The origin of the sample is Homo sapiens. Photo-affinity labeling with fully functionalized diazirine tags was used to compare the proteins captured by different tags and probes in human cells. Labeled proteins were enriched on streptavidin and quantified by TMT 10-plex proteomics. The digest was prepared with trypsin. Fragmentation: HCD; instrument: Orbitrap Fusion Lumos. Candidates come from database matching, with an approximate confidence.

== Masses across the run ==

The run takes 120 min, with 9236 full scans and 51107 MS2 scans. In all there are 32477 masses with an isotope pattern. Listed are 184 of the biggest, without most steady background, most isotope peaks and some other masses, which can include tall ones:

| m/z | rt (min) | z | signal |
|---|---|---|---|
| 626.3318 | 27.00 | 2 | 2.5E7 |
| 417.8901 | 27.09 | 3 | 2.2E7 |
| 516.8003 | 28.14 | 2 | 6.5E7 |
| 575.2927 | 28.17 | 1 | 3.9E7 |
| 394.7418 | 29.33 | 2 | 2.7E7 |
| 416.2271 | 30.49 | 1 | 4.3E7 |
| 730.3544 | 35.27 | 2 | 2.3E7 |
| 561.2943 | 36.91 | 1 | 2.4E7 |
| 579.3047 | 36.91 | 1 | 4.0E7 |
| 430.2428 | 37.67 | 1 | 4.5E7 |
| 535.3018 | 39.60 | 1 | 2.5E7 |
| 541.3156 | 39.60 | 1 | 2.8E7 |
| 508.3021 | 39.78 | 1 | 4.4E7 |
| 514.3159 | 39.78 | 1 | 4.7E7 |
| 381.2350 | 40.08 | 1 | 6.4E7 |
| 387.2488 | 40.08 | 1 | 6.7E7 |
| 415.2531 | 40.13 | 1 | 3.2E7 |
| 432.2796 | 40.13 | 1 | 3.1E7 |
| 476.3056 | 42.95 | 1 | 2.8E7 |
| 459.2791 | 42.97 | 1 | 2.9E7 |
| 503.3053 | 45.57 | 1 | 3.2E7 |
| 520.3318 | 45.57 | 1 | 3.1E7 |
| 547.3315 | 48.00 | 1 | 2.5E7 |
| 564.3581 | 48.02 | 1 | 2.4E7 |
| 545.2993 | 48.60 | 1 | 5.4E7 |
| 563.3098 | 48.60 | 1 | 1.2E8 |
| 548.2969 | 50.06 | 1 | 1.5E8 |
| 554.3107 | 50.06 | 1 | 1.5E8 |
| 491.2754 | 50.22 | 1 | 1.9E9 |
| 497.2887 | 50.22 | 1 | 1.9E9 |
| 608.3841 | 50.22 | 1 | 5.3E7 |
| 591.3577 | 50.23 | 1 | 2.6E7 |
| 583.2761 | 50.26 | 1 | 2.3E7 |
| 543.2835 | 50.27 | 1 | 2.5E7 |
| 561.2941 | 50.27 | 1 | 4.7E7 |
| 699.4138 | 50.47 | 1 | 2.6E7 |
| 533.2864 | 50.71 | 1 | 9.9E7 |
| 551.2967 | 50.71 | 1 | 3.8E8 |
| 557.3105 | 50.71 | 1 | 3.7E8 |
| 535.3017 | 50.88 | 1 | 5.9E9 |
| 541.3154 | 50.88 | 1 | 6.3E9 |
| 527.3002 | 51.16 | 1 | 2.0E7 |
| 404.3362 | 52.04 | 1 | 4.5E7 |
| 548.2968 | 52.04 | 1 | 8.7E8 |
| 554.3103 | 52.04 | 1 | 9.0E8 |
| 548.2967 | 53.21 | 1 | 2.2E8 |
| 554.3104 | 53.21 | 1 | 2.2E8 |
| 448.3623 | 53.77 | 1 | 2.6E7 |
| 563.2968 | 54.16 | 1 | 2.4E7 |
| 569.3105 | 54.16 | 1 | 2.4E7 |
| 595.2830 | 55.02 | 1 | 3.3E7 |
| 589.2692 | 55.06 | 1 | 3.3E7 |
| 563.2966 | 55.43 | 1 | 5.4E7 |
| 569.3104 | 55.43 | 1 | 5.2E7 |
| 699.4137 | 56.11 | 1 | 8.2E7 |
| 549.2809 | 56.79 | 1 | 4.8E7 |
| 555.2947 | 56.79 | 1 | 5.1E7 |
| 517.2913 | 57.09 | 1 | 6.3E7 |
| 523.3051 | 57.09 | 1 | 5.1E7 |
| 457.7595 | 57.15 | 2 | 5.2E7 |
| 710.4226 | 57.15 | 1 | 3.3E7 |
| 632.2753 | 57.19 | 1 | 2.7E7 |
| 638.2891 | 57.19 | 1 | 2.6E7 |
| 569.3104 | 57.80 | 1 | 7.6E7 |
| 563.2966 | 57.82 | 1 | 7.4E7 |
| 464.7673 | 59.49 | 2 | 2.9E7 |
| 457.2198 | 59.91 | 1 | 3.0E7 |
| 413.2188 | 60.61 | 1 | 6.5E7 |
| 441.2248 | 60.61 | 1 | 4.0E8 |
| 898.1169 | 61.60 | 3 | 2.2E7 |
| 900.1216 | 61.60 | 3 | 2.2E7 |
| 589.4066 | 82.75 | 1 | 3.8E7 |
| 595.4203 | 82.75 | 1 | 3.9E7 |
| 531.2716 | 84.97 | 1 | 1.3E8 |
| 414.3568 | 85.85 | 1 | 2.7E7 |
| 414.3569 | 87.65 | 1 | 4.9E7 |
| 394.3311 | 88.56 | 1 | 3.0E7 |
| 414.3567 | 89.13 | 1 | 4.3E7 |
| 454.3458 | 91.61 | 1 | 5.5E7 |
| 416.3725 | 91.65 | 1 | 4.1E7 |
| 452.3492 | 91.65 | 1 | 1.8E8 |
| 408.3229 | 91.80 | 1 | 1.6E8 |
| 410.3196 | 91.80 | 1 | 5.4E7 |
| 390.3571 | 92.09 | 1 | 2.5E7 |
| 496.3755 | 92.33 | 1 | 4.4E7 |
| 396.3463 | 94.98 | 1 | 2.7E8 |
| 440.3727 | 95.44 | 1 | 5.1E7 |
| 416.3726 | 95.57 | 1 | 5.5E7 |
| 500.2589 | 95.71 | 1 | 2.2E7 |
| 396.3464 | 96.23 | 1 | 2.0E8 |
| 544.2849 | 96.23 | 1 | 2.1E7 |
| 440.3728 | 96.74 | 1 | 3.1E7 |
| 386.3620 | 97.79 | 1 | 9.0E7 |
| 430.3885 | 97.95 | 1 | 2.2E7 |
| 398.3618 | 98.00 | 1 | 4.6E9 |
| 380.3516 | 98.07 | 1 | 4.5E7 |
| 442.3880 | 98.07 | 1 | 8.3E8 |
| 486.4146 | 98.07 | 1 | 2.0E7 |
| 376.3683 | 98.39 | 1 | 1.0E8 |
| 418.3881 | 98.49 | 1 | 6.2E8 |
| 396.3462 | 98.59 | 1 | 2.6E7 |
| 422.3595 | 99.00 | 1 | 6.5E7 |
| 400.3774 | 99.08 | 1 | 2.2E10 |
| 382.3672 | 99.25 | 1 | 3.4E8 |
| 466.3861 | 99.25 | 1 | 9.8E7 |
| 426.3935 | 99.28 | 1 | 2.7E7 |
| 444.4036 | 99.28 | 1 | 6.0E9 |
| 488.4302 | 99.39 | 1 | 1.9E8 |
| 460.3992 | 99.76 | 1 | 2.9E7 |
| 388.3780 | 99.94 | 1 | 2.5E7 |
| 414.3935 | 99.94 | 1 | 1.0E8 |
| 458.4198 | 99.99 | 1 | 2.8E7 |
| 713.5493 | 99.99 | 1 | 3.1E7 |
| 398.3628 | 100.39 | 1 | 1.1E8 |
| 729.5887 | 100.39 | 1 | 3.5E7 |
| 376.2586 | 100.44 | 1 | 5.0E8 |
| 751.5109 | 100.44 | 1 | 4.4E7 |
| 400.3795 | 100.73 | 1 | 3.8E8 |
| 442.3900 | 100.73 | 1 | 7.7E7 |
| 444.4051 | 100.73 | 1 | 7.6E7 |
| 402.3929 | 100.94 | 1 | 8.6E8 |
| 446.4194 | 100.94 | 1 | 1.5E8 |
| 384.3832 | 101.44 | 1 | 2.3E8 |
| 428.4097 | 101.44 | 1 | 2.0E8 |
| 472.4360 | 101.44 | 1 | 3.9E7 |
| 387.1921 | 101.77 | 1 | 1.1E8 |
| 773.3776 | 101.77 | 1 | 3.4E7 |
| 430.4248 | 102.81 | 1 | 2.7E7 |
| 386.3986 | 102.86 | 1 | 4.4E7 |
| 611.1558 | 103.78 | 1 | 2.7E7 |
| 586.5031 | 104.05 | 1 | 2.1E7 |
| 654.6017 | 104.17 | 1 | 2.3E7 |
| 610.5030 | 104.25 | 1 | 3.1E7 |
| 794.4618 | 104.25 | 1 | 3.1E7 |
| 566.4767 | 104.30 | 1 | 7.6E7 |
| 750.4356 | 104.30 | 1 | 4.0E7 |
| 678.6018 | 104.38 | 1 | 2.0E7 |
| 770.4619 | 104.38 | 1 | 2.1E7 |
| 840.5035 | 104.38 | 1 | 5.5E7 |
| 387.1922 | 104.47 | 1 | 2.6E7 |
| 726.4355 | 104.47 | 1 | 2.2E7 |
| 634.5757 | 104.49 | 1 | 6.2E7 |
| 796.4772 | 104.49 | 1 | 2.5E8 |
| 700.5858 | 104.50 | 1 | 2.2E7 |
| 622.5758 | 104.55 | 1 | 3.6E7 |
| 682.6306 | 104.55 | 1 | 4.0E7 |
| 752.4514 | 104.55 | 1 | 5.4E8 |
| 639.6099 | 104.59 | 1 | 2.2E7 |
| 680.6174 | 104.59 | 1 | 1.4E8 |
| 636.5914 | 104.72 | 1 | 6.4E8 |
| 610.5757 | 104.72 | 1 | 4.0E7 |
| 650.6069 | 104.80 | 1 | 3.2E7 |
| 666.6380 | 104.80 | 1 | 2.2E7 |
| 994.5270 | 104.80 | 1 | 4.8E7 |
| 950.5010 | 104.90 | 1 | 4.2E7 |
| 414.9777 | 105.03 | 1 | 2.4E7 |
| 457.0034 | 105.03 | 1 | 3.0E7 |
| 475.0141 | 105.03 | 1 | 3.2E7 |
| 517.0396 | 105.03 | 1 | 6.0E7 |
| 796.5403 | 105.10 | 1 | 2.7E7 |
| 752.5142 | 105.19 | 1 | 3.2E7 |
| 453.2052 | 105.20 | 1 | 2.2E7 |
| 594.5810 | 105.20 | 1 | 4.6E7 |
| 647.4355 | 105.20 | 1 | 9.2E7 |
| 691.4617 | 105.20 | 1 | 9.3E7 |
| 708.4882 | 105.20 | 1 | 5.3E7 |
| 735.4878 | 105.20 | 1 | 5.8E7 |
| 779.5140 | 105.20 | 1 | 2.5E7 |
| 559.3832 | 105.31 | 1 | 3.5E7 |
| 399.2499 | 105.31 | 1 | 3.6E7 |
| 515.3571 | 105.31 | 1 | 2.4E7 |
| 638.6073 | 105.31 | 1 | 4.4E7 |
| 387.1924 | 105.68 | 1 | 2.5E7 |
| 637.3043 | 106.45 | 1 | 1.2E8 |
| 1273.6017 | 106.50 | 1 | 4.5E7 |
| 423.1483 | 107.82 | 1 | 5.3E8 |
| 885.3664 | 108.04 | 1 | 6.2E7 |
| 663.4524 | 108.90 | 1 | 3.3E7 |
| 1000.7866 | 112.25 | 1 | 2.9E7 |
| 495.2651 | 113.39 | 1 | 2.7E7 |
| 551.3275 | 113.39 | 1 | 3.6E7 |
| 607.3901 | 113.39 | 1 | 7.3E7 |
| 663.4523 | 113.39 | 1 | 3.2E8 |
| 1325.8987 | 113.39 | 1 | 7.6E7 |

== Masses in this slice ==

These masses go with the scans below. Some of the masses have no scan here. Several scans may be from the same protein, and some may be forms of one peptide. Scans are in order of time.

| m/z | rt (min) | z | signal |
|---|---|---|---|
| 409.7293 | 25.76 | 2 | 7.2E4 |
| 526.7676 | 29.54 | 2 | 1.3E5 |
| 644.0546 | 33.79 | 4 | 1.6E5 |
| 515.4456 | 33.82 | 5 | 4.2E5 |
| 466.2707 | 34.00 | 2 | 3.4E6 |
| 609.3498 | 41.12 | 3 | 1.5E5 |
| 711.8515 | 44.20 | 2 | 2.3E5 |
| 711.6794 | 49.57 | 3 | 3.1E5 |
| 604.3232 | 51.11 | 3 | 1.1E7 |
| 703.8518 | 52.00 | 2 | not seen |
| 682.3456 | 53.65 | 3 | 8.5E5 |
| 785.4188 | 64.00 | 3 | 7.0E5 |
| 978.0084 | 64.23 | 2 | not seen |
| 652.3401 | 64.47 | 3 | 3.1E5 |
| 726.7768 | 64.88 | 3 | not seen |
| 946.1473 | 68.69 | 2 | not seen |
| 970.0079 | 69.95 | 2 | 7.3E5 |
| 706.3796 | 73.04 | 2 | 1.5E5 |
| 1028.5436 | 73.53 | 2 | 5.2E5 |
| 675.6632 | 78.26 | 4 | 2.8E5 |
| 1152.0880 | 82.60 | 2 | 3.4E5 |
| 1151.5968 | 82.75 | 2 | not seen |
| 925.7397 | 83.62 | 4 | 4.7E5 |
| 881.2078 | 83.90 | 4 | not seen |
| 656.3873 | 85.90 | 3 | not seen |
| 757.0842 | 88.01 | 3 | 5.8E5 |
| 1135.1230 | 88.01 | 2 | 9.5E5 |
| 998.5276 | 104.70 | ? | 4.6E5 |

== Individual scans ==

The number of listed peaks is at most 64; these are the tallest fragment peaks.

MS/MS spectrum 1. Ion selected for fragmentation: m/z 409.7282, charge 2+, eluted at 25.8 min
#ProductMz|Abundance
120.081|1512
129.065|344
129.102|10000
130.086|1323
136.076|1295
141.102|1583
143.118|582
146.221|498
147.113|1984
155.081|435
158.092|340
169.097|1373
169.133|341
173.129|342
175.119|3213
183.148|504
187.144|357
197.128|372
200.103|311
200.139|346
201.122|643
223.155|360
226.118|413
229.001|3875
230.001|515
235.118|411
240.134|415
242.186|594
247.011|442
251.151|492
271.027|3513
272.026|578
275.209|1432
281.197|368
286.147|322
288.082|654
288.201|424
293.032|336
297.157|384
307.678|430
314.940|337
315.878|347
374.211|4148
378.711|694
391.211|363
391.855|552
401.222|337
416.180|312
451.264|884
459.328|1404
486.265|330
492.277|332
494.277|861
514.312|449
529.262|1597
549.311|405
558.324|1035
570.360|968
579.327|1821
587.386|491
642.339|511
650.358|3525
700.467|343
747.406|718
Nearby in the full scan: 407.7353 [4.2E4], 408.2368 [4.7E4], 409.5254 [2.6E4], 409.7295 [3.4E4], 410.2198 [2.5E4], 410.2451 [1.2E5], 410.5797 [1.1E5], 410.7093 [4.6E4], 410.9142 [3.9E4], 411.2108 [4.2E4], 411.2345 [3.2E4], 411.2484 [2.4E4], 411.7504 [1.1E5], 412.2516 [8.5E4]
ID: APAQYIR
Est. probability: 99%
Explained peaks: 136.076 -> immonium Y, 141.102 -> a(2)+, 158.092 -> y(1)-NH3+, 169.097 -> b(2)+, 175.119 -> y(1)+, 240.134 -> b(3)+, 288.201 -> y(2)+, 297.157 -> internal-PAQ, 374.211 -> y(6)++, 401.222 -> precursor-NH3++, 451.264 -> y(3)+, 579.327 -> y(4)+, 650.358 -> y(5)+, 747.406 -> y(6)+

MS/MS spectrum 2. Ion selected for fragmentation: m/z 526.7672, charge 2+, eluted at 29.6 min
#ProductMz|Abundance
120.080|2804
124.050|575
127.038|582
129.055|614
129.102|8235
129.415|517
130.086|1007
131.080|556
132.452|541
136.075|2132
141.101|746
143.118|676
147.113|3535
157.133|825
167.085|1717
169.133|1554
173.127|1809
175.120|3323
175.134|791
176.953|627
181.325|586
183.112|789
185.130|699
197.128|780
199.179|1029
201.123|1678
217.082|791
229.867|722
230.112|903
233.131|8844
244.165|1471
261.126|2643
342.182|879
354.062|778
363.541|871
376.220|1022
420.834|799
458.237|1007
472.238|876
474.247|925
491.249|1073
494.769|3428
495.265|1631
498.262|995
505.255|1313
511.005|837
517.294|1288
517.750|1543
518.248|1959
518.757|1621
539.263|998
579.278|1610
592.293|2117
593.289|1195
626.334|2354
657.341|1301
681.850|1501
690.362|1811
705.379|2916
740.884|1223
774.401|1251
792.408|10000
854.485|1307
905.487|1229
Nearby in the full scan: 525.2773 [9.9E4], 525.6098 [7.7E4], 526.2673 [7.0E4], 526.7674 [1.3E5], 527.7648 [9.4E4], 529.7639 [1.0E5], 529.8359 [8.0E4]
ID: M(ox)ISLTDTQK
Est. probability: 99%
Explained peaks: 129.102 -> y(1)-H2O+, 130.086 -> y(1)-NH3+, 147.113 -> y(1)+, 197.128 -> b(2)-CH4SO+, 233.131 -> a(2)+, 261.126 -> b(2)+, 376.220 -> y(3)+, 491.249 -> y(4)+, 494.769 -> precursor-CH4SO++, 518.248 -> precursor-NH3++, 592.293 -> y(5)+, 705.379 -> y(6)+, 774.401 -> y(7)-H2O+, 792.408 -> y(7)+, 905.487 -> y(8)+

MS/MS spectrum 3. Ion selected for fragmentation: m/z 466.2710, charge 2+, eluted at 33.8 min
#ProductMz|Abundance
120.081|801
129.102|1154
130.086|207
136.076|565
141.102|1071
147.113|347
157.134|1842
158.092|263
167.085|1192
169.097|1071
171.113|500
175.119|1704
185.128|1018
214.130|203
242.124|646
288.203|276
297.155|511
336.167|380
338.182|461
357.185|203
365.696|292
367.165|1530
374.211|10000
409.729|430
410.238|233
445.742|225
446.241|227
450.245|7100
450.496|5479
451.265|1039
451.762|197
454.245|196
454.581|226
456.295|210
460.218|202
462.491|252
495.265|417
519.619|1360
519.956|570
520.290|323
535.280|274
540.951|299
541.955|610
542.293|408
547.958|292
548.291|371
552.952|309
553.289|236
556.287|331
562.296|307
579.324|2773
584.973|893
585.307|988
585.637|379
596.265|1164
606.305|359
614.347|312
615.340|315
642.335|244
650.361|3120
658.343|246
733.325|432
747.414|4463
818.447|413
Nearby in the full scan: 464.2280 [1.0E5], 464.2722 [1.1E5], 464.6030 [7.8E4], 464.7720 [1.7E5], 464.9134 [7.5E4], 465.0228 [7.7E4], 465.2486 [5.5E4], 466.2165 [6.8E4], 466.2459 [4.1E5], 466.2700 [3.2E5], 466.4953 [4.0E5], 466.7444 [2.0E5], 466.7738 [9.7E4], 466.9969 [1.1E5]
Relative to scan 1, the neutral mass is about 113.09 Da heavier. Shared peaks include that scan's y(1)+, y(2)+, y(3)+, y(4)+, y(5)+, y(6)+ and y(6)++.
ID: LAPAQYIR
Est. probability: 99%
Explained peaks: 136.076 -> immonium Y, 141.102 -> internal-AP-CO, 157.134 -> a(2)+, 158.092 -> y(1)-NH3+, 169.097 -> internal-AP, 175.119 -> y(1)+, 185.128 -> b(2)+, 288.203 -> y(2)+, 297.155 -> internal-PAQ, 365.696 -> y(6)-NH3++, 374.211 -> y(6)++, 409.729 -> y(7)++, 451.265 -> y(3)+, 460.218 -> internal-PAQY, 562.296 -> y(4)-NH3+, 579.324 -> y(4)+, 650.361 -> y(5)+, 747.414 -> y(6)+, 818.447 -> y(7)+

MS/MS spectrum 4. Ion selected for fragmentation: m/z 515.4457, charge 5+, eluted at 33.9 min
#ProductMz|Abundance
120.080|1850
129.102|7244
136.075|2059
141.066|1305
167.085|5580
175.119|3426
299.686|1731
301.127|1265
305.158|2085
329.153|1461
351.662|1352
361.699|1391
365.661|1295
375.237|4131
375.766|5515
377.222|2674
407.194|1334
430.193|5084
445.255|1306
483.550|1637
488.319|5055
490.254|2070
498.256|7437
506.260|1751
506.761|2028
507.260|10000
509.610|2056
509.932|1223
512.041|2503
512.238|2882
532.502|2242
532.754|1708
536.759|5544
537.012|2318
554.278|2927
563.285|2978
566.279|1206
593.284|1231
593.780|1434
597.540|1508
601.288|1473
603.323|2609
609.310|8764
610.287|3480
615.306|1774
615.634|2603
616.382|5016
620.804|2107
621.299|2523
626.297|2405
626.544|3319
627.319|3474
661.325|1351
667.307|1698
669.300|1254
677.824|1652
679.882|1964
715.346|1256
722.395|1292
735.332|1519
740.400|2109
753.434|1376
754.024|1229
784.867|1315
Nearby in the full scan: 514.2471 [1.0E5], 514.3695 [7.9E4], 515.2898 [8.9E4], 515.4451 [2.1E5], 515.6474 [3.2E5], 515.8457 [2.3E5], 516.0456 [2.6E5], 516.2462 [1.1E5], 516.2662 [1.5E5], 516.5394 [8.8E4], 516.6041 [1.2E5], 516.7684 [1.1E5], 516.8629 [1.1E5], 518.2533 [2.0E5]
ID: ADKDYHFKVDNDENEHQLSLR
Est. probability: 99%
Explained peaks: 120.080 -> immonium F, 136.075 -> immonium Y, 175.119 -> y(1)+, 299.686 -> y(5)-H2O++, 365.661 -> b(6)++, 375.237 -> y(3)+, 377.222 -> y(6)++, 407.194 -> b(10)+++, 430.193 -> b(4)+, 483.550 -> b(12)+++, 488.319 -> y(4)+, 490.254 -> y(8)-NH3++, 512.041 -> precursor-NH3^5, 512.238 -> precursor-NH3^5 isotope, 554.278 -> y(9)-H2O++, 563.285 -> y(9)++, 566.279 -> y(14)+++, 601.288 -> b(10)-H2O++, 610.287 -> b(10)++, 615.306 -> y(15)+++, 616.382 -> y(5)+, 620.804 -> y(10)++, 667.307 -> b(11)++, 669.300 -> y(11)-NH3++, 677.824 -> y(11)++, 715.346 -> y(17)+++, 735.332 -> y(12)++, 753.434 -> y(6)+, 784.867 -> y(13)++

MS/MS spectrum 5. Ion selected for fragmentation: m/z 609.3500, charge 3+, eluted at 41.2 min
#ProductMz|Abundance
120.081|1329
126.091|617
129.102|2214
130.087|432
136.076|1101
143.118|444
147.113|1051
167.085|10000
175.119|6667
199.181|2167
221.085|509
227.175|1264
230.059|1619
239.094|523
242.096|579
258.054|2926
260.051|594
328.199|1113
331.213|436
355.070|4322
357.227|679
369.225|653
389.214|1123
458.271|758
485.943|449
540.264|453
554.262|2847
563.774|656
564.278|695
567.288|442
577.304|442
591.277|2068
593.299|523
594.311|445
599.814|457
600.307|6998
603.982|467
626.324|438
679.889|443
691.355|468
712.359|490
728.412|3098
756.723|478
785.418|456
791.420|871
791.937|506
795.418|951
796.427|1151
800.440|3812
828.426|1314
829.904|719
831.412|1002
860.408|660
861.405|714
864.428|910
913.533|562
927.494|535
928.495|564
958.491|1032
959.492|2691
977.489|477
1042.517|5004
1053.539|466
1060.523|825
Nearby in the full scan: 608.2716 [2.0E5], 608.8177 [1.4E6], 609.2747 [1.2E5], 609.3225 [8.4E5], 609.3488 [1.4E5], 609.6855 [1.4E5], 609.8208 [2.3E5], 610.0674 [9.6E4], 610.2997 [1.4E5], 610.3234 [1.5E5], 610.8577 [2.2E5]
ID: LLGSPESTKLQTLPVSR
Est. probability: 90%
Explained peaks: 175.119 -> y(1)+, 199.181 -> a(2)+, 227.175 -> b(2)+, 458.271 -> y(4)+, 679.889 -> y(12)++, 728.412 -> y(13)++, 800.440 -> y(15)++

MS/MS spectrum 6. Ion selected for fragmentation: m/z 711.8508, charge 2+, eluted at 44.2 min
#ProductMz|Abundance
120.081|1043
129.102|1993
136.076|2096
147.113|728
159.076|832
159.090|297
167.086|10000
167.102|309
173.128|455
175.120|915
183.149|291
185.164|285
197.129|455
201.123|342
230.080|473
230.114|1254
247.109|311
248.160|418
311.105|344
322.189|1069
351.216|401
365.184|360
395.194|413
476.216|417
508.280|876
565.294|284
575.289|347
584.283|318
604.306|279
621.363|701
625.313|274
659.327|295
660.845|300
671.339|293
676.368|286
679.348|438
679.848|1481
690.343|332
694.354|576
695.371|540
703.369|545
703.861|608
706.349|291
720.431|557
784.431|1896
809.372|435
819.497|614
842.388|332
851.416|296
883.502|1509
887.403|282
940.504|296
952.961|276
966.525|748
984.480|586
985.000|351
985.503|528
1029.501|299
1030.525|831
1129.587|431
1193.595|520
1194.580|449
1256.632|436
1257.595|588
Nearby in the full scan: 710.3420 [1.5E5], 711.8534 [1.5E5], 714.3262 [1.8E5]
ID: TGAYM(ox)VYILM(ox)TK
Est. probability: 99%
Explained peaks: 129.102 -> y(1)-H2O+, 136.076 -> immonium Y, 147.113 -> y(1)+, 159.076 -> b(2)+, 230.114 -> b(3)+, 248.160 -> y(2)+, 395.194 -> y(3)+, 476.216 -> b(5)-CH4SO+, 508.280 -> y(4)+, 621.363 -> y(5)+, 720.431 -> y(6)-CH4SO+, 784.431 -> y(6)+, 819.497 -> y(7)-CH4SO+, 883.502 -> y(7)+, 1030.525 -> y(8)+, 1193.595 -> y(9)+

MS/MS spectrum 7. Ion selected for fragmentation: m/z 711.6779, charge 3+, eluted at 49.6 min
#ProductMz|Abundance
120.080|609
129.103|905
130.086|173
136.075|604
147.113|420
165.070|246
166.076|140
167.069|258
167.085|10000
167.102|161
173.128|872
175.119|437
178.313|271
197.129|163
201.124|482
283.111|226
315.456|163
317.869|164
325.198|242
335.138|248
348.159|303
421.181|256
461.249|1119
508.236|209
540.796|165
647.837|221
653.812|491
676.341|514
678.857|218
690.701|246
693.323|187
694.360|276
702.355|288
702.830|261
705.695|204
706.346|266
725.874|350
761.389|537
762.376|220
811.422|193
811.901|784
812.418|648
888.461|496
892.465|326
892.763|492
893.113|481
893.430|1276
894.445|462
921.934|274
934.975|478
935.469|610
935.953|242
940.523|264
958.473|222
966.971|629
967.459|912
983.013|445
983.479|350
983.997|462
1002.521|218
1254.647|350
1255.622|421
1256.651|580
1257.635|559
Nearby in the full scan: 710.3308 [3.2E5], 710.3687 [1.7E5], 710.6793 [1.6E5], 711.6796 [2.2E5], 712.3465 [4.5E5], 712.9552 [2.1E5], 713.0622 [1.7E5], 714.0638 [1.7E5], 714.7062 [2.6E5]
ID: TVM(ox)YTAVGSEWRPFGYPR
Est. probability: 90%
Explained peaks: 120.080 -> immonium F, 136.075 -> immonium Y, 173.128 -> a(2)+, 175.119 -> y(1)+, 201.124 -> b(2)+, 348.159 -> b(3)+, 676.341 -> y(11)++, 725.874 -> y(12)++, 761.389 -> y(13)++, 811.901 -> y(14)++, 892.465 -> y(7)+, 893.430 -> y(15)++, 966.971 -> y(16)++

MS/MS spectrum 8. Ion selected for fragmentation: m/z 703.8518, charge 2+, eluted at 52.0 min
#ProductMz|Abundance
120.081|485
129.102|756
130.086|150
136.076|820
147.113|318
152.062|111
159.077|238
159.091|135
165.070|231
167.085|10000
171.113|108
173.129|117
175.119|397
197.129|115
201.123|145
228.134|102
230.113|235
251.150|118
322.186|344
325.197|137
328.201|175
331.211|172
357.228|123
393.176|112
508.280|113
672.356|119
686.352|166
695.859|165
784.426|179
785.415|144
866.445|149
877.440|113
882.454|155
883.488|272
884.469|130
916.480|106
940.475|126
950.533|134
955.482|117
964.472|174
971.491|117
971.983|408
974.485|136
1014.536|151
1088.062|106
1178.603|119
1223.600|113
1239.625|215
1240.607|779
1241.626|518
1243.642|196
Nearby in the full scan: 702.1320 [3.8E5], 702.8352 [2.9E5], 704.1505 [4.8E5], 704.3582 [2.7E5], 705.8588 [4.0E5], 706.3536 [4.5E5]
Compared with scan 6, this peptide measures about 16.00 Da lighter. Shared peaks include that scan's b(2)+, b(3)+, y(1)+, y(4)+, y(6)+ and y(7)+. Shifted by that mass: scan 6's y(8)+ to 1014.536.
ID: TGAYMVYILM(ox)TK
Est. probability: 90%
Explained peaks: 129.102 -> y(1)-H2O+, 130.086 -> y(1)-NH3+, 136.076 -> immonium Y, 147.113 -> y(1)+, 159.077 -> b(2)+, 230.113 -> b(3)+, 393.176 -> b(4)+, 508.280 -> y(4)+, 784.426 -> y(6)+, 883.488 -> y(7)+, 950.533 -> y(8)-CH4SO+, 1014.536 -> y(8)+

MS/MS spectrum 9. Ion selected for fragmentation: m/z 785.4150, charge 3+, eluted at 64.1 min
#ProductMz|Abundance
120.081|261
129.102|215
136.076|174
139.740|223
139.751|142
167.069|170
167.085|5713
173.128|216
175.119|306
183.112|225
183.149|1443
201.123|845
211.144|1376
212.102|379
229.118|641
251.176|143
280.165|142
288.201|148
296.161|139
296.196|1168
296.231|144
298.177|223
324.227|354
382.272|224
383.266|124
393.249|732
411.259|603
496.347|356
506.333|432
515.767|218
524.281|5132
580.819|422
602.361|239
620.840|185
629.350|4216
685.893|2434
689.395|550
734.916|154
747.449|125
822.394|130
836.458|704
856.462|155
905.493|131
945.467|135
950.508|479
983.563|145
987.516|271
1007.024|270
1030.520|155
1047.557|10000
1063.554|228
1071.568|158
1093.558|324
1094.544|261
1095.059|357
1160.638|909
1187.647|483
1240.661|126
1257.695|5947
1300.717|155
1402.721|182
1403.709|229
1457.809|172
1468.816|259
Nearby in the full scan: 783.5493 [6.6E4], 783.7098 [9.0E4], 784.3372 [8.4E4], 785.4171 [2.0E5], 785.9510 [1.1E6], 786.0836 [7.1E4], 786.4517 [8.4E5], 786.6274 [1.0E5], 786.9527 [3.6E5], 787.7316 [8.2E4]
ID: VELSDVQNPAISITENVLHFK at M+1
Est. probability: 30%
Runners-up: VELSDVQ(deam)NPAISITENVLHFK [25%]; VELSDVQN(deam)PAISITENVLHFK [15%]
Explained peaks for the leading candidate: 120.081 -> immonium F, 129.102 -> y(1)-H2O+, 201.123 -> a(2)+, 229.118 -> b(2)+, 734.916 -> y(13)++, 905.493 -> y(16)++, 987.516 -> y(8)+, 1030.520 -> b(19)++, 1095.059 -> b(20)-H2O++, 1187.647 -> y(10)+, 1300.717 -> y(11)+, 1468.816 -> y(13)+

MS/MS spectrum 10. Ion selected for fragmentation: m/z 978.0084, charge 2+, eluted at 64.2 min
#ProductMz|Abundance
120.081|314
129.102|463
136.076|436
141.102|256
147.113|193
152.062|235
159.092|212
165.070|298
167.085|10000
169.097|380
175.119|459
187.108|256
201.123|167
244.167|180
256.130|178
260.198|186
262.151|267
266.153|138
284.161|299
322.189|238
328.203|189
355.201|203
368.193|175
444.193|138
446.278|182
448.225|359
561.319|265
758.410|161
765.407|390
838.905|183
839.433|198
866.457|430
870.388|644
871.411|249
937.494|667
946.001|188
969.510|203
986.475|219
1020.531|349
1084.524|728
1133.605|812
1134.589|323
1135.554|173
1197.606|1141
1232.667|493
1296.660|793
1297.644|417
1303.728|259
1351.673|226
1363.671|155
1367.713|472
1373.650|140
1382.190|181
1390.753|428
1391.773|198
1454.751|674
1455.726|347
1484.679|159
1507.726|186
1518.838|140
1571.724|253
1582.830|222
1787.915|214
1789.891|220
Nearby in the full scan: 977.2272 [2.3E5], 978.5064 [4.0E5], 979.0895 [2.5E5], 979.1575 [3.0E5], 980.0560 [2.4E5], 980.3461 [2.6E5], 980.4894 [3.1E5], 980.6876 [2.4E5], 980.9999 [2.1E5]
ID: LSTAQSAVLM(ox)ATGFIWSR
Est. probability: 99%
Explained peaks: 120.081 -> immonium F, 159.092 -> immonium W, 175.119 -> y(1)+, 201.123 -> b(2)+, 262.151 -> y(2)+, 284.161 -> b(3)-H2O+, 355.201 -> b(4)-H2O+, 448.225 -> y(3)+, 561.319 -> y(4)+, 758.410 -> b(8)+, 765.407 -> y(6)+, 866.457 -> y(7)+, 937.494 -> y(8)+, 969.510 -> precursor-NH3++, 1020.531 -> y(9)-CH4SO+, 1084.524 -> y(9)+, 1133.605 -> y(10)-CH4SO+, 1197.606 -> y(10)+, 1296.660 -> y(11)+, 1367.713 -> y(12)+, 1390.753 -> y(13)-CH4SO+, 1454.751 -> y(13)+, 1582.830 -> y(14)+

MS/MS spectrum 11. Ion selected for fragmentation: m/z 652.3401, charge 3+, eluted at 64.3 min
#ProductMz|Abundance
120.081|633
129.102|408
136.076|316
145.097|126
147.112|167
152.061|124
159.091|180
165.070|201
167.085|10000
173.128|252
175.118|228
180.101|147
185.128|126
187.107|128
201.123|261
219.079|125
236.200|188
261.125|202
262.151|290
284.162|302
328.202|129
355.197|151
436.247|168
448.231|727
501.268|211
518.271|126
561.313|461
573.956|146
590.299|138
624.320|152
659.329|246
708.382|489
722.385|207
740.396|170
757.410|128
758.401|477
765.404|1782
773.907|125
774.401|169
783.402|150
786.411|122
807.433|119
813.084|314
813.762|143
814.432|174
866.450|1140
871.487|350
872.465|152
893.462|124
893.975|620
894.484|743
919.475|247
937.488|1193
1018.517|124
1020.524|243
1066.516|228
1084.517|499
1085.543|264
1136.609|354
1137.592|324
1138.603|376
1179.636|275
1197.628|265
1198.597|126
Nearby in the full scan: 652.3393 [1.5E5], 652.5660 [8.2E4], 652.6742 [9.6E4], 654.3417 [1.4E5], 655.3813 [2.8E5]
Same neutral mass as scan 10, in a different charge state and at about the same time. Recurring here: scan 10's y(1)+, y(2)+, y(3)+, y(4)+, y(6)+, y(7)+, y(8)+ and y(9)+.
ID: LSTAQSAVLM(ox)ATGFIWSR
Est. probability: 99%
Explained peaks: 120.081 -> immonium F, 159.091 -> immonium W, 173.128 -> a(2)+, 175.118 -> y(1)+, 201.123 -> b(2)+, 262.151 -> y(2)+, 284.162 -> b(3)-H2O+, 355.197 -> b(4)-H2O+, 448.231 -> y(3)+, 501.268 -> b(5)+, 561.313 -> y(4)+, 590.299 -> y(10)-H2O++, 659.329 -> b(7)+, 708.382 -> y(5)+, 740.396 -> b(8)-H2O+, 758.401 -> b(8)+, 765.404 -> y(6)+, 783.402 -> y(14)-NH3++, 866.450 -> y(7)+, 871.487 -> b(9)+, 919.475 -> y(8)-H2O+, 937.488 -> y(8)+, 1018.517 -> b(10)+, 1020.524 -> y(9)-CH4SO+, 1066.516 -> y(9)-H2O+, 1084.517 -> y(9)+

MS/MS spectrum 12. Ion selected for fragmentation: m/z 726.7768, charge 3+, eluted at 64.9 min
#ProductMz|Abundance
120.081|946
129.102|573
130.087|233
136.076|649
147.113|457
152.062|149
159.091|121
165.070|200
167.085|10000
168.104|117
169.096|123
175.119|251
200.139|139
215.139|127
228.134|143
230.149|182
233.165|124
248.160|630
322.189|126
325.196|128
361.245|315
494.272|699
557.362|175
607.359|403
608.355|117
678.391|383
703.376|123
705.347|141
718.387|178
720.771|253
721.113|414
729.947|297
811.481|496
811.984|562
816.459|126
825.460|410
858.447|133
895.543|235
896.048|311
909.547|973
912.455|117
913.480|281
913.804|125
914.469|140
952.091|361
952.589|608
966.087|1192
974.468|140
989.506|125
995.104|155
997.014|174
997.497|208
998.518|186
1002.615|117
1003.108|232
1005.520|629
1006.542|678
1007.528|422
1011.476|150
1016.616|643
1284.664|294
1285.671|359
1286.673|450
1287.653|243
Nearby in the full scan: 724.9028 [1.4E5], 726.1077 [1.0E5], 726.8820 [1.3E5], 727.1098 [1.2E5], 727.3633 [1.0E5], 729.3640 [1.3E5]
ID: RALAQYLLFLRLYPVLTK
Est. probability: 90%
Explained peaks: 120.081 -> immonium F, 129.102 -> y(1)-H2O+, 130.087 -> y(1)-NH3+, 136.076 -> immonium Y, 147.113 -> y(1)+, 230.149 -> y(2)-H2O+, 248.160 -> y(2)+, 361.245 -> y(3)+, 557.362 -> y(5)+, 703.376 -> b(6)+, 720.771 -> precursor-H2O+++, 721.113 -> precursor-NH3+++, 729.947 -> b(12)++, 811.481 -> b(13)++, 811.984 -> b(13)++ isotope, 816.459 -> b(7)+, 909.547 -> b(15)++, 966.087 -> b(16)++, 1002.615 -> y(17)-H2O++, 1003.108 -> y(17)-NH3++, 1016.616 -> b(17)++

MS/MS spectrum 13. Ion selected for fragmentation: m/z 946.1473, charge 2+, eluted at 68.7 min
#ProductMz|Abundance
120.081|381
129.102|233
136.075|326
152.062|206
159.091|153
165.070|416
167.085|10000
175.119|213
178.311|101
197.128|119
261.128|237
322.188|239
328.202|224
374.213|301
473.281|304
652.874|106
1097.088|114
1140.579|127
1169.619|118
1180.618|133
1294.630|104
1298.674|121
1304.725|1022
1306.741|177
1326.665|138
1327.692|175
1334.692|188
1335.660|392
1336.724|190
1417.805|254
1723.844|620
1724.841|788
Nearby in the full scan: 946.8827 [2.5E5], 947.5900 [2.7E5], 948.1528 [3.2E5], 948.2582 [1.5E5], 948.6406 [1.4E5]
ID: no reliable match

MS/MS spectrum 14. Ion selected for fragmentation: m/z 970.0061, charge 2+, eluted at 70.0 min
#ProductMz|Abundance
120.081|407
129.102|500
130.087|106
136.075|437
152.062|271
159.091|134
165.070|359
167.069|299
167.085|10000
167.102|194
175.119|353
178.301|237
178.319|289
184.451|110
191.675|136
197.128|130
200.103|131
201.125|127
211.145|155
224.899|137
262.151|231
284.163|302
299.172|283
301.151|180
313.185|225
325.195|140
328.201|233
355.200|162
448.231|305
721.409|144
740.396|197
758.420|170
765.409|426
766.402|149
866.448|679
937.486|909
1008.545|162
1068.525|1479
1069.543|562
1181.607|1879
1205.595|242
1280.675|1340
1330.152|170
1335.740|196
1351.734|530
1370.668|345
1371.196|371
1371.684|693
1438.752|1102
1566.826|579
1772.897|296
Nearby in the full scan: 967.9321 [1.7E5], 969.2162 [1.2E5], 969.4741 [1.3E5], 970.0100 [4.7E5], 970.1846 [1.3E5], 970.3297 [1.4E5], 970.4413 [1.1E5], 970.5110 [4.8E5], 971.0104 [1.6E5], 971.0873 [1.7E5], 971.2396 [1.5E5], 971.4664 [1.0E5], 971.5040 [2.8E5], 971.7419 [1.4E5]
Relative to scan 11, this peptide measures about 16.00 Da lighter. Shared peaks include scan 11's b(2)+, y(1)+, y(2)+, y(3)+, y(6)+, y(7)+ and y(8)+. Shifted by that mass: that scan's y(9)+ to 1068.525.
ID: LSTAQSAVLMATGFIWSR
Est. probability: 99%
Explained peaks: 120.081 -> immonium F, 159.091 -> immonium W, 175.119 -> y(1)+, 201.125 -> b(2)+, 262.151 -> y(2)+, 284.163 -> b(3)-H2O+, 301.151 -> internal-TAQ, 355.200 -> b(4)-H2O+, 448.231 -> y(3)+, 740.396 -> b(8)-H2O+, 765.409 -> y(6)+, 866.448 -> y(7)+, 937.486 -> y(8)+, 1068.525 -> y(9)+, 1181.607 -> y(10)+, 1280.675 -> y(11)+, 1351.734 -> y(12)+, 1438.752 -> y(13)+, 1566.826 -> y(14)+

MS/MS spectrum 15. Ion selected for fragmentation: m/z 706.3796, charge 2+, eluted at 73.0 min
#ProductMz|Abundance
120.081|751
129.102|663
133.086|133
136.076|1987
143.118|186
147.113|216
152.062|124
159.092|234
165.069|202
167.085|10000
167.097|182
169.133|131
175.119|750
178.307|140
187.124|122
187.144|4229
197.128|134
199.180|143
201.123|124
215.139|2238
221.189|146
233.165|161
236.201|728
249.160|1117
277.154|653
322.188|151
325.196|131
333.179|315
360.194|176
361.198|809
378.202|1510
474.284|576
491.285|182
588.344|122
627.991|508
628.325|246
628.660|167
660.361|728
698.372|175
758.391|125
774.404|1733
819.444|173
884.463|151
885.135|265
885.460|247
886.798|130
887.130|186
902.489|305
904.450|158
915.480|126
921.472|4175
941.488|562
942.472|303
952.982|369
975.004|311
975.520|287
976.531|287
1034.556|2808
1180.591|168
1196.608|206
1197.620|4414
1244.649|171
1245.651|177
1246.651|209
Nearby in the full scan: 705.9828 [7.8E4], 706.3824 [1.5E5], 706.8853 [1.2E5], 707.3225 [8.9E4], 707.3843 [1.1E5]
ID: TLYLFNWIWR
Est. probability: 99%
Explained peaks: 120.081 -> immonium F, 136.076 -> immonium Y, 159.092 -> immonium W, 175.119 -> y(1)+, 187.144 -> a(2)+, 197.128 -> b(2)-H2O+, 215.139 -> b(2)+, 249.160 -> internal-LY-CO, 277.154 -> internal-LY, 360.194 -> b(3)-H2O+, 361.198 -> y(2)+, 378.202 -> b(3)+, 474.284 -> y(3)+, 491.285 -> b(4)+, 660.361 -> y(4)+, 774.404 -> y(5)+, 904.450 -> y(6)-NH3+, 921.472 -> y(6)+, 1034.556 -> y(7)+, 1180.591 -> y(8)-NH3+, 1197.620 -> y(8)+

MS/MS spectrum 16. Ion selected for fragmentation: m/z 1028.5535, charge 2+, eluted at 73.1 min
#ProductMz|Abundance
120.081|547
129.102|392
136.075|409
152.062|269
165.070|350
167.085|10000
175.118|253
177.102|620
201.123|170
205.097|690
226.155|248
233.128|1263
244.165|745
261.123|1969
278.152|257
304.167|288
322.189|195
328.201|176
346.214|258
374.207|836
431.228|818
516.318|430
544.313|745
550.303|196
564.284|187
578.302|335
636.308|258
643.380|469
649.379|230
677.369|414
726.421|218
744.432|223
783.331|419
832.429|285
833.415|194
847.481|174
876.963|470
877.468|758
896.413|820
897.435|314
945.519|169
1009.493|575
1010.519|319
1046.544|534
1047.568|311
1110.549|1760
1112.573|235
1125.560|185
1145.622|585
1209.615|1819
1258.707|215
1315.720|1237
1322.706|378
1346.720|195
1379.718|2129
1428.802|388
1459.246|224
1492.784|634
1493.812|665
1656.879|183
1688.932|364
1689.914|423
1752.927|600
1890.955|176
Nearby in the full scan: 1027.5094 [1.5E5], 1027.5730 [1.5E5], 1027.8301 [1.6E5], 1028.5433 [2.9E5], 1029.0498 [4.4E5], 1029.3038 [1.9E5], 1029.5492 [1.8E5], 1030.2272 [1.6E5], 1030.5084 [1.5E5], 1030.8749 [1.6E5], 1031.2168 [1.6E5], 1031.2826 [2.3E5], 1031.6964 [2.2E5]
ID: GFVPYIGIVTILM(ox)NDYPK
Est. probability: 90%
Explained peaks: 120.081 -> immonium F, 129.102 -> y(1)-H2O+, 136.075 -> immonium Y, 177.102 -> a(2)+, 205.097 -> b(2)+, 226.155 -> y(2)-H2O+, 244.165 -> y(2)+, 304.167 -> b(3)+, 374.207 -> internal-PYI, 431.228 -> internal-PYIG, 544.313 -> internal-PYIGI, 564.284 -> b(5)+, 636.308 -> y(5)+, 643.380 -> internal-PYIGIV, 677.369 -> b(6)+, 783.331 -> y(6)+, 847.481 -> b(8)+, 876.963 -> y(15)++, 877.468 -> y(15)++ isotope, 896.413 -> y(7)+, 1009.493 -> y(8)+, 1047.568 -> b(10)+, 1110.549 -> y(9)+, 1145.622 -> y(10)-CH4SO+, 1209.615 -> y(10)+, 1258.707 -> y(11)-CH4SO+, 1315.720 -> y(12)-CH4SO+, 1322.706 -> y(11)+, 1379.718 -> y(12)+, 1428.802 -> y(13)-CH4SO+, 1492.784 -> y(13)+, 1688.932 -> y(15)-CH4SO+, 1752.927 -> y(15)+

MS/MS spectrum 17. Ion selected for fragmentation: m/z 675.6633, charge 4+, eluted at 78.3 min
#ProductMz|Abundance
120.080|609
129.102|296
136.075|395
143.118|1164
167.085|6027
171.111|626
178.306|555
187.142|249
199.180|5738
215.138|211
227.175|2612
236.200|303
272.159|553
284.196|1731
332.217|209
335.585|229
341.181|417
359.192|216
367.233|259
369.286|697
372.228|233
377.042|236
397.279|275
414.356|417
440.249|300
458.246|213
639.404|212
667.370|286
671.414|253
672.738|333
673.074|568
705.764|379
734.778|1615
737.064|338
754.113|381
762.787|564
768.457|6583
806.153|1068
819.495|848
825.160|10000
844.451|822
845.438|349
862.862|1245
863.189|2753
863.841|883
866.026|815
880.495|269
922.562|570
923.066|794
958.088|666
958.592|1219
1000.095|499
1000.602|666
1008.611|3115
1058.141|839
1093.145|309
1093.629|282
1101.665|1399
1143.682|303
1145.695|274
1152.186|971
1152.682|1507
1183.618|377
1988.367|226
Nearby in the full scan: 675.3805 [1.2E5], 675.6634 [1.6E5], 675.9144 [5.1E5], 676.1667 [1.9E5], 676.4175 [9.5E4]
ID: ILGITSVTAITVLYFLSRRIPLPR
Est. probability: 90%
Explained peaks: 120.080 -> immonium F, 136.075 -> immonium Y, 143.118 -> internal-LG-CO, 171.111 -> internal-LG, 199.180 -> a(2)+, 215.138 -> internal-IT, 227.175 -> b(2)+, 272.159 -> internal-GIT, 284.196 -> b(3)+, 332.217 -> y(8)+++, 359.192 -> internal-GITS, 369.286 -> a(4)+, 397.279 -> b(4)+, 671.414 -> precursor-NH3++++, 672.738 -> y(17)+++, 673.074 -> y(17)+++ isotope, 705.764 -> y(18)+++, 734.778 -> y(19)+++, 768.457 -> y(20)+++, 806.153 -> y(21)+++, 825.160 -> y(22)+++, 862.862 -> y(23)+++, 863.189 -> y(23)+++ isotope, 866.026 -> y(14)++, 922.562 -> y(15)++, 923.066 -> y(15)++ isotope, 958.088 -> y(16)++, 958.592 -> y(16)++ isotope, 1000.095 -> y(17)-NH3++, 1000.602 -> y(17)-NH3++ isotope, 1008.611 -> y(17)++, 1058.141 -> y(18)++, 1093.145 -> y(19)-NH3++, 1101.665 -> y(19)++, 1143.682 -> y(20)-NH3++, 1152.186 -> y(20)++, 1152.682 -> y(20)++ isotope

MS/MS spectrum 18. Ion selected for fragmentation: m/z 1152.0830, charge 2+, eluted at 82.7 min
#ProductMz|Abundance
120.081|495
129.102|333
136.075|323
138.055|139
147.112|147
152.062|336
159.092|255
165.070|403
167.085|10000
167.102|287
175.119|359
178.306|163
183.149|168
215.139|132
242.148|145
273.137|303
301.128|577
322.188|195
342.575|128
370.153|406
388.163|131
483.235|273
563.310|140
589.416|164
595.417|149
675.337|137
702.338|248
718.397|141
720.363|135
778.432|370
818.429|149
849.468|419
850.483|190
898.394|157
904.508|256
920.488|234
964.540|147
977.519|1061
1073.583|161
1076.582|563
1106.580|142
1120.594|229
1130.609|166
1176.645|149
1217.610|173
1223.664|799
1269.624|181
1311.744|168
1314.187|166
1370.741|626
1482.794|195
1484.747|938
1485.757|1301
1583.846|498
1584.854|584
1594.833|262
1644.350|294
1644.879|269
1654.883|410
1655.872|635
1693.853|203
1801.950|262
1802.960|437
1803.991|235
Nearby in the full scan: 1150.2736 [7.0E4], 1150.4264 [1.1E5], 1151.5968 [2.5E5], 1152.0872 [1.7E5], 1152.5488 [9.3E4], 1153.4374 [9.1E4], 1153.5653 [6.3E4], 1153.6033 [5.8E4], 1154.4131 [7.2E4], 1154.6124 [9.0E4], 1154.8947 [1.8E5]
ID: NWSLFAVN(deam)FFVGAAGASQLFR
Est. probability: 60%
Runners-up: NWSLFAVNFFVGAAGASQLFR at M+1 [25%]
The 1 Da shift has two readings: isotope or deamidation.
Explained peaks for the leading candidate: 120.081 -> immonium F, 159.092 -> immonium W, 175.119 -> y(1)+, 273.137 -> a(2)+, 301.128 -> b(2)+, 322.188 -> y(2)+, 370.153 -> b(3)-H2O+, 388.163 -> b(3)+, 483.235 -> b(4)-H2O+, 702.338 -> b(6)-NH3+, 778.432 -> y(7)+, 818.429 -> b(7)+, 849.468 -> y(8)+, 920.488 -> y(9)+, 977.519 -> y(10)+, 1076.582 -> y(11)+, 1223.664 -> y(12)+, 1370.741 -> y(13)+, 1485.757 -> y(14)+, 1655.872 -> y(16)+

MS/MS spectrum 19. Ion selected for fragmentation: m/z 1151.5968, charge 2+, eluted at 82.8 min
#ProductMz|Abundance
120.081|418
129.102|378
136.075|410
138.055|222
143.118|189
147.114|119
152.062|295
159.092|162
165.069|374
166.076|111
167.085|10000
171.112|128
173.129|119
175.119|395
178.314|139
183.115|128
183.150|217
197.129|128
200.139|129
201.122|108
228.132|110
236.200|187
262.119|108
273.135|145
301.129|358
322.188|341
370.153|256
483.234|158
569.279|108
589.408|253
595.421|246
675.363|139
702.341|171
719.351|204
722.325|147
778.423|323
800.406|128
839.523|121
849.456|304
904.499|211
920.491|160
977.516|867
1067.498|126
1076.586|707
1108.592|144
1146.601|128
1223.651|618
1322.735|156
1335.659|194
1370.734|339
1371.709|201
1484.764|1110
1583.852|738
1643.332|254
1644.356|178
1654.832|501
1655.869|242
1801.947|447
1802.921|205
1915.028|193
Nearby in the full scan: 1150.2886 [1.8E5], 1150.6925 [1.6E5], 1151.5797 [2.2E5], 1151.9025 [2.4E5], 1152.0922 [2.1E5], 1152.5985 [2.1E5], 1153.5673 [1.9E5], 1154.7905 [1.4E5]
ID: NWSLFAVNFFVGAAGASQLFR
Est. probability: 90%
Explained peaks: 120.081 -> immonium F, 159.092 -> immonium W, 175.119 -> y(1)+, 228.132 -> internal-VGA, 273.135 -> a(2)+, 301.129 -> b(2)+, 322.188 -> y(2)+, 370.153 -> b(3)-H2O+, 483.234 -> b(4)-H2O+, 719.351 -> b(6)+, 778.423 -> y(7)+, 800.406 -> b(7)-H2O+, 849.456 -> y(8)+, 920.491 -> y(9)+, 977.516 -> y(10)+, 1076.586 -> y(11)+, 1223.651 -> y(12)+, 1370.734 -> y(13)+, 1484.764 -> y(14)+, 1583.852 -> y(15)+, 1801.947 -> y(17)+, 1915.028 -> y(18)+

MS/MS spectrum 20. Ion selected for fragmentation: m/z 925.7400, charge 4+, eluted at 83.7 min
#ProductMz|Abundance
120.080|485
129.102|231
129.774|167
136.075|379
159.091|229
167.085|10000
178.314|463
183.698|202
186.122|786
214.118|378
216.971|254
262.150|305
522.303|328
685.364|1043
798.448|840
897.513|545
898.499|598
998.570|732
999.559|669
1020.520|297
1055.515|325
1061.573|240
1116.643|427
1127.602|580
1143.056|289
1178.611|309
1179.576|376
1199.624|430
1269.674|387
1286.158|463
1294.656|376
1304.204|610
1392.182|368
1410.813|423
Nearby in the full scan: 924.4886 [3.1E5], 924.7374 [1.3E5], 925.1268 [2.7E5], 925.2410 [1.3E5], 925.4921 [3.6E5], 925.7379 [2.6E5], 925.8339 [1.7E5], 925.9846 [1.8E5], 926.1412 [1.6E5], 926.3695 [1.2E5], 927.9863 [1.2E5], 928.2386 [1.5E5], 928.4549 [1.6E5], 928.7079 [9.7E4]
ID: NVFENPTM(ox)VQFDHRILGITSVTAITVLYFLSR at M+2
Est. probability: 45%
Runners-up: NVFEN(deam)PTM(ox)VQFDHRILGITSVTAITVLYFLSR at M+1 [10%]
The 1 Da shift has two readings: isotope or deamidation.
Explained peaks for the leading candidate: 120.080 -> immonium F, 136.075 -> immonium Y, 186.122 -> a(2)+, 214.118 -> b(2)+, 262.150 -> y(2)+, 522.303 -> y(4)+, 685.364 -> y(5)+, 798.448 -> y(6)+, 897.513 -> y(7)+, 998.570 -> y(8)+, 1055.515 -> b(18)-H2O++

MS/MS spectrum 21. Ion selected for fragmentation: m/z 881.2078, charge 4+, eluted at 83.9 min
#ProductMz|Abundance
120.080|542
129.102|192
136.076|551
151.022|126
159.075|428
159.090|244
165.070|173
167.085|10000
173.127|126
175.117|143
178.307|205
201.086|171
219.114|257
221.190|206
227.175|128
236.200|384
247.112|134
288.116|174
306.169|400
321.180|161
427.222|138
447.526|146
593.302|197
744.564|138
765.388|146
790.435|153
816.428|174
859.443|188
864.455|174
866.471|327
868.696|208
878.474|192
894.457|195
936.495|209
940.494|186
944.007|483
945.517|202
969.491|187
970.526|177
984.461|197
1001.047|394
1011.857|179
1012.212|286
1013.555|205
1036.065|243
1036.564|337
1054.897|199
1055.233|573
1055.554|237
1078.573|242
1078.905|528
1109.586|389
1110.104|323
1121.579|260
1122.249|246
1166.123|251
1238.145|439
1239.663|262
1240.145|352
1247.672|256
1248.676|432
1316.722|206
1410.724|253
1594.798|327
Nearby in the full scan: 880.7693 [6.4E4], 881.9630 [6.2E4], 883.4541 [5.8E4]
ID: TGEAETITSHYLFALGVYRTLYLFNWIWR at M+1
Est. probability: 90%
Explained peaks: 120.080 -> immonium F, 136.076 -> immonium Y, 159.075 -> b(2)+, 159.090 -> immonium W, 175.117 -> y(1)+, 288.116 -> b(3)+, 940.494 -> y(22)+++, 944.007 -> y(14)++, 1011.857 -> y(24)+++, 1036.065 -> y(16)++, 1036.564 -> y(16)++ isotope, 1054.897 -> y(25)+++, 1055.233 -> y(25)+++ isotope, 1055.554 -> b(19)++, 1078.573 -> y(26)+++, 1078.905 -> y(26)+++ isotope, 1109.586 -> y(17)++, 1121.579 -> y(27)+++, 1166.123 -> y(18)++, 1247.672 -> y(19)++

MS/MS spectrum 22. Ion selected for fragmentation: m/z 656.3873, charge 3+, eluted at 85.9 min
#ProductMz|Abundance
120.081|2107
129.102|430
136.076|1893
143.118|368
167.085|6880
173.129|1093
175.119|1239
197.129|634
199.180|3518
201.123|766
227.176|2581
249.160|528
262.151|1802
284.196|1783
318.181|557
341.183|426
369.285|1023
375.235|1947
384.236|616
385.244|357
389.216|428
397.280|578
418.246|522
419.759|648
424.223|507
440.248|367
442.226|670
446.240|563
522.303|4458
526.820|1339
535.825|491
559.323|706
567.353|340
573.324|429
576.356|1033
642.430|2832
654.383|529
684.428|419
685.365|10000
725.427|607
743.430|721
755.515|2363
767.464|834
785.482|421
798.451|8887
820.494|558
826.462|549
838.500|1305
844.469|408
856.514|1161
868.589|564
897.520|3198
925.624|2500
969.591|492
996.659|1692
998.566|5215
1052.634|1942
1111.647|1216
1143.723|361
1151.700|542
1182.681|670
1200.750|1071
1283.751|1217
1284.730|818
Relative to scan 17, the neutral mass is about 732.48 Da lighter. Recurring here: scan 17's b(2)+, b(3)+ and b(4)+.
ID: ILGITSVTAITVLYFLSR
Est. probability: 99%
Explained peaks: 120.081 -> immonium F, 136.076 -> immonium Y, 173.129 -> internal-VT-CO, 175.119 -> y(1)+, 199.180 -> a(2)+, 201.123 -> internal-VT, 227.176 -> b(2)+, 262.151 -> y(2)+, 284.196 -> b(3)+, 369.285 -> a(4)+, 375.235 -> y(3)+, 385.244 -> internal-LGIT, 397.280 -> b(4)+, 424.223 -> internal-LYF, 522.303 -> y(4)+, 567.353 -> b(6)-H2O+, 684.428 -> b(7)+, 685.365 -> y(5)+, 767.464 -> b(8)-H2O+, 785.482 -> b(8)+, 798.451 -> y(6)+, 838.500 -> b(9)-H2O+, 856.514 -> b(9)+, 897.520 -> y(7)+, 969.591 -> b(10)+, 998.566 -> y(8)+, 1052.634 -> b(11)-H2O+, 1111.647 -> y(9)+, 1151.700 -> b(12)-H2O+, 1182.681 -> y(10)+

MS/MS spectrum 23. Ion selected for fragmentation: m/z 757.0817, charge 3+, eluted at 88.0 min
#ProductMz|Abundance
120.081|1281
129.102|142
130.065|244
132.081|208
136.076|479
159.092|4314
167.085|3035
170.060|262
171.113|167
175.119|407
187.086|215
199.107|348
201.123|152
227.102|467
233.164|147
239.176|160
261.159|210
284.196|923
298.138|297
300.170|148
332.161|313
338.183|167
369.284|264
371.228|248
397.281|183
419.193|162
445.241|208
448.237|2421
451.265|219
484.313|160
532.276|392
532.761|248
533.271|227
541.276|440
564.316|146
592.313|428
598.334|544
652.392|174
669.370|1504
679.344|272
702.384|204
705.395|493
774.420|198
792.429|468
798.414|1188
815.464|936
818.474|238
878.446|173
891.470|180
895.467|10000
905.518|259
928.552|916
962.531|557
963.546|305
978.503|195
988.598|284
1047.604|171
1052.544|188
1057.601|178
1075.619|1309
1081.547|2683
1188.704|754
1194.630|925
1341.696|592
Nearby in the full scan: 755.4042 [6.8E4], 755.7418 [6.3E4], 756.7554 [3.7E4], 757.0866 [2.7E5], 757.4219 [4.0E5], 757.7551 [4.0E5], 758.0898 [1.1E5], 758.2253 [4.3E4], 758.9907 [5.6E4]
ID: LGLISPAYLFLWPEAFLYR
Est. probability: 99%
Explained peaks: 120.081 -> immonium F, 136.076 -> immonium Y, 159.092 -> immonium W, 171.113 -> b(2)+, 175.119 -> y(1)+, 199.107 -> internal-PE-CO, 201.123 -> internal-IS, 227.102 -> internal-PE, 233.164 -> internal-LF-CO, 261.159 -> internal-LF, 284.196 -> b(3)+, 298.138 -> internal-PEA, 300.170 -> internal-LW, 332.161 -> internal-PAY, 338.183 -> y(2)+, 369.284 -> a(4)+, 371.228 -> internal-GLIS, 397.281 -> b(4)+, 419.193 -> internal-SPAY, 445.241 -> internal-PAYL, 448.237 -> y(7)++, 451.265 -> y(3)+, 484.313 -> b(5)+, 532.276 -> y(8)-H2O++, 532.761 -> y(8)-NH3++, 541.276 -> y(8)++, 592.313 -> internal-PAYLF, 598.334 -> y(4)+, 669.370 -> y(5)+, 705.395 -> internal-PAYLFL, 798.414 -> y(6)+, 815.464 -> b(8)+, 878.446 -> y(7)-NH3+, 895.467 -> y(7)+, 928.552 -> b(9)+, 1057.601 -> b(10)-H2O+, 1075.619 -> b(10)+, 1081.547 -> y(8)+, 1188.704 -> b(11)+, 1194.630 -> y(9)+, 1341.696 -> y(10)+

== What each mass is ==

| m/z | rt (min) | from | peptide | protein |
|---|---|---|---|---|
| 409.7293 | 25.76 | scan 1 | APAQYIR | SNW1 |
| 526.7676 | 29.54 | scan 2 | M(ox)ISLTDTQK | GOLT1B |
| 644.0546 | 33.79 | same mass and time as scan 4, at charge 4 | ADKDYHFKVDNDENEHQLSLR | NPM1 |
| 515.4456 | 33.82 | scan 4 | ADKDYHFKVDNDENEHQLSLR | NPM1 |
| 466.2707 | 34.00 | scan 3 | LAPAQYIR | SNW1 |
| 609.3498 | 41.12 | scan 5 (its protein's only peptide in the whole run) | LLGSPESTKLQTLPVSR | RFT1 (rests on one peptide) |
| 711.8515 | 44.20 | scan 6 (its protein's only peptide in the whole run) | TGAYM(ox)VYILM(ox)TK | ELOVL6 (rests on one peptide) |
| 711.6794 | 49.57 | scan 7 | TVM(ox)YTAVGSEWRPFGYPR | BCS1L |
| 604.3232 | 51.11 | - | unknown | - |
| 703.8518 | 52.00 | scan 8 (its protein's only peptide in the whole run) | TGAYMVYILM(ox)TK | ELOVL6 (rests on one peptide) |
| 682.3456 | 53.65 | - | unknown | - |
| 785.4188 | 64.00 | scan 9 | VELSDVQNPAISITENVLHFK at M+1 (only a guess) | HACD3, if the peptide is right |
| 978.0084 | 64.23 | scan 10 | LSTAQSAVLM(ox)ATGFIWSR | MPC2 |
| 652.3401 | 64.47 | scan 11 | LSTAQSAVLM(ox)ATGFIWSR | MPC2 |
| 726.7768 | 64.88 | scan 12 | RALAQYLLFLRLYPVLTK | PXMP2 |
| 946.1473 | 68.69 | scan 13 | unknown | - |
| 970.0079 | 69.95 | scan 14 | LSTAQSAVLMATGFIWSR | MPC2 |
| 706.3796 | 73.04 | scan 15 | TLYLFNWIWR | KDELR1 |
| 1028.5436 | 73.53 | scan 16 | GFVPYIGIVTILM(ox)NDYPK | SEC11A |
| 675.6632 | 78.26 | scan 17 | ILGITSVTAITVLYFLSRRIPLPR | COX15 |
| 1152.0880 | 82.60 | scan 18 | NWSLFAVN(deam)FFVGAAGASQLFR (uncertain) | MPC2 |
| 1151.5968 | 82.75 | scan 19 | NWSLFAVNFFVGAAGASQLFR | MPC2 |
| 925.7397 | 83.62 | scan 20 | NVFENPTM(ox)VQFDHRILGITSVTAITVLYFLSR at M+2 (only a guess) | COX15, if the peptide is right |
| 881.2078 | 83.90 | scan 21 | TGEAETITSHYLFALGVYRTLYLFNWIWR at M+1 | KDELR1 |
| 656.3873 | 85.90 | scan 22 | ILGITSVTAITVLYFLSR | COX15 |
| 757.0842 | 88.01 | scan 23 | LGLISPAYLFLWPEAFLYR | DERL1 |
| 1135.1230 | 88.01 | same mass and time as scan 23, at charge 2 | LGLISPAYLFLWPEAFLYR | DERL1 |
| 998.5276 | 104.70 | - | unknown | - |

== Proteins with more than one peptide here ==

- Scans 1 and 3: 2 peptides of SNW domain-containing protein 1 (SNW1, Q13573). These scans cover residues 171-178 of its 536 residues.
- Scans 10, 11, 14, 18 and 19: 2 peptides of Mitochondrial pyruvate carrier 2 (MPC2, O95563). These scans cover residues 67-84 and 93-113 of its 127 residues.
- Scans 15 and 21: 2 peptides of ER lumen protein-retaining receptor 1 (KDELR1, P24390). These scans cover residues 141-169 of its 212 residues.
- Scans 17 and 22: 2 peptides of Heme A synthase COX15 (COX15, Q7KZN9). These scans cover residues 328-351 of its 410 residues. Scan 20 may belong here too.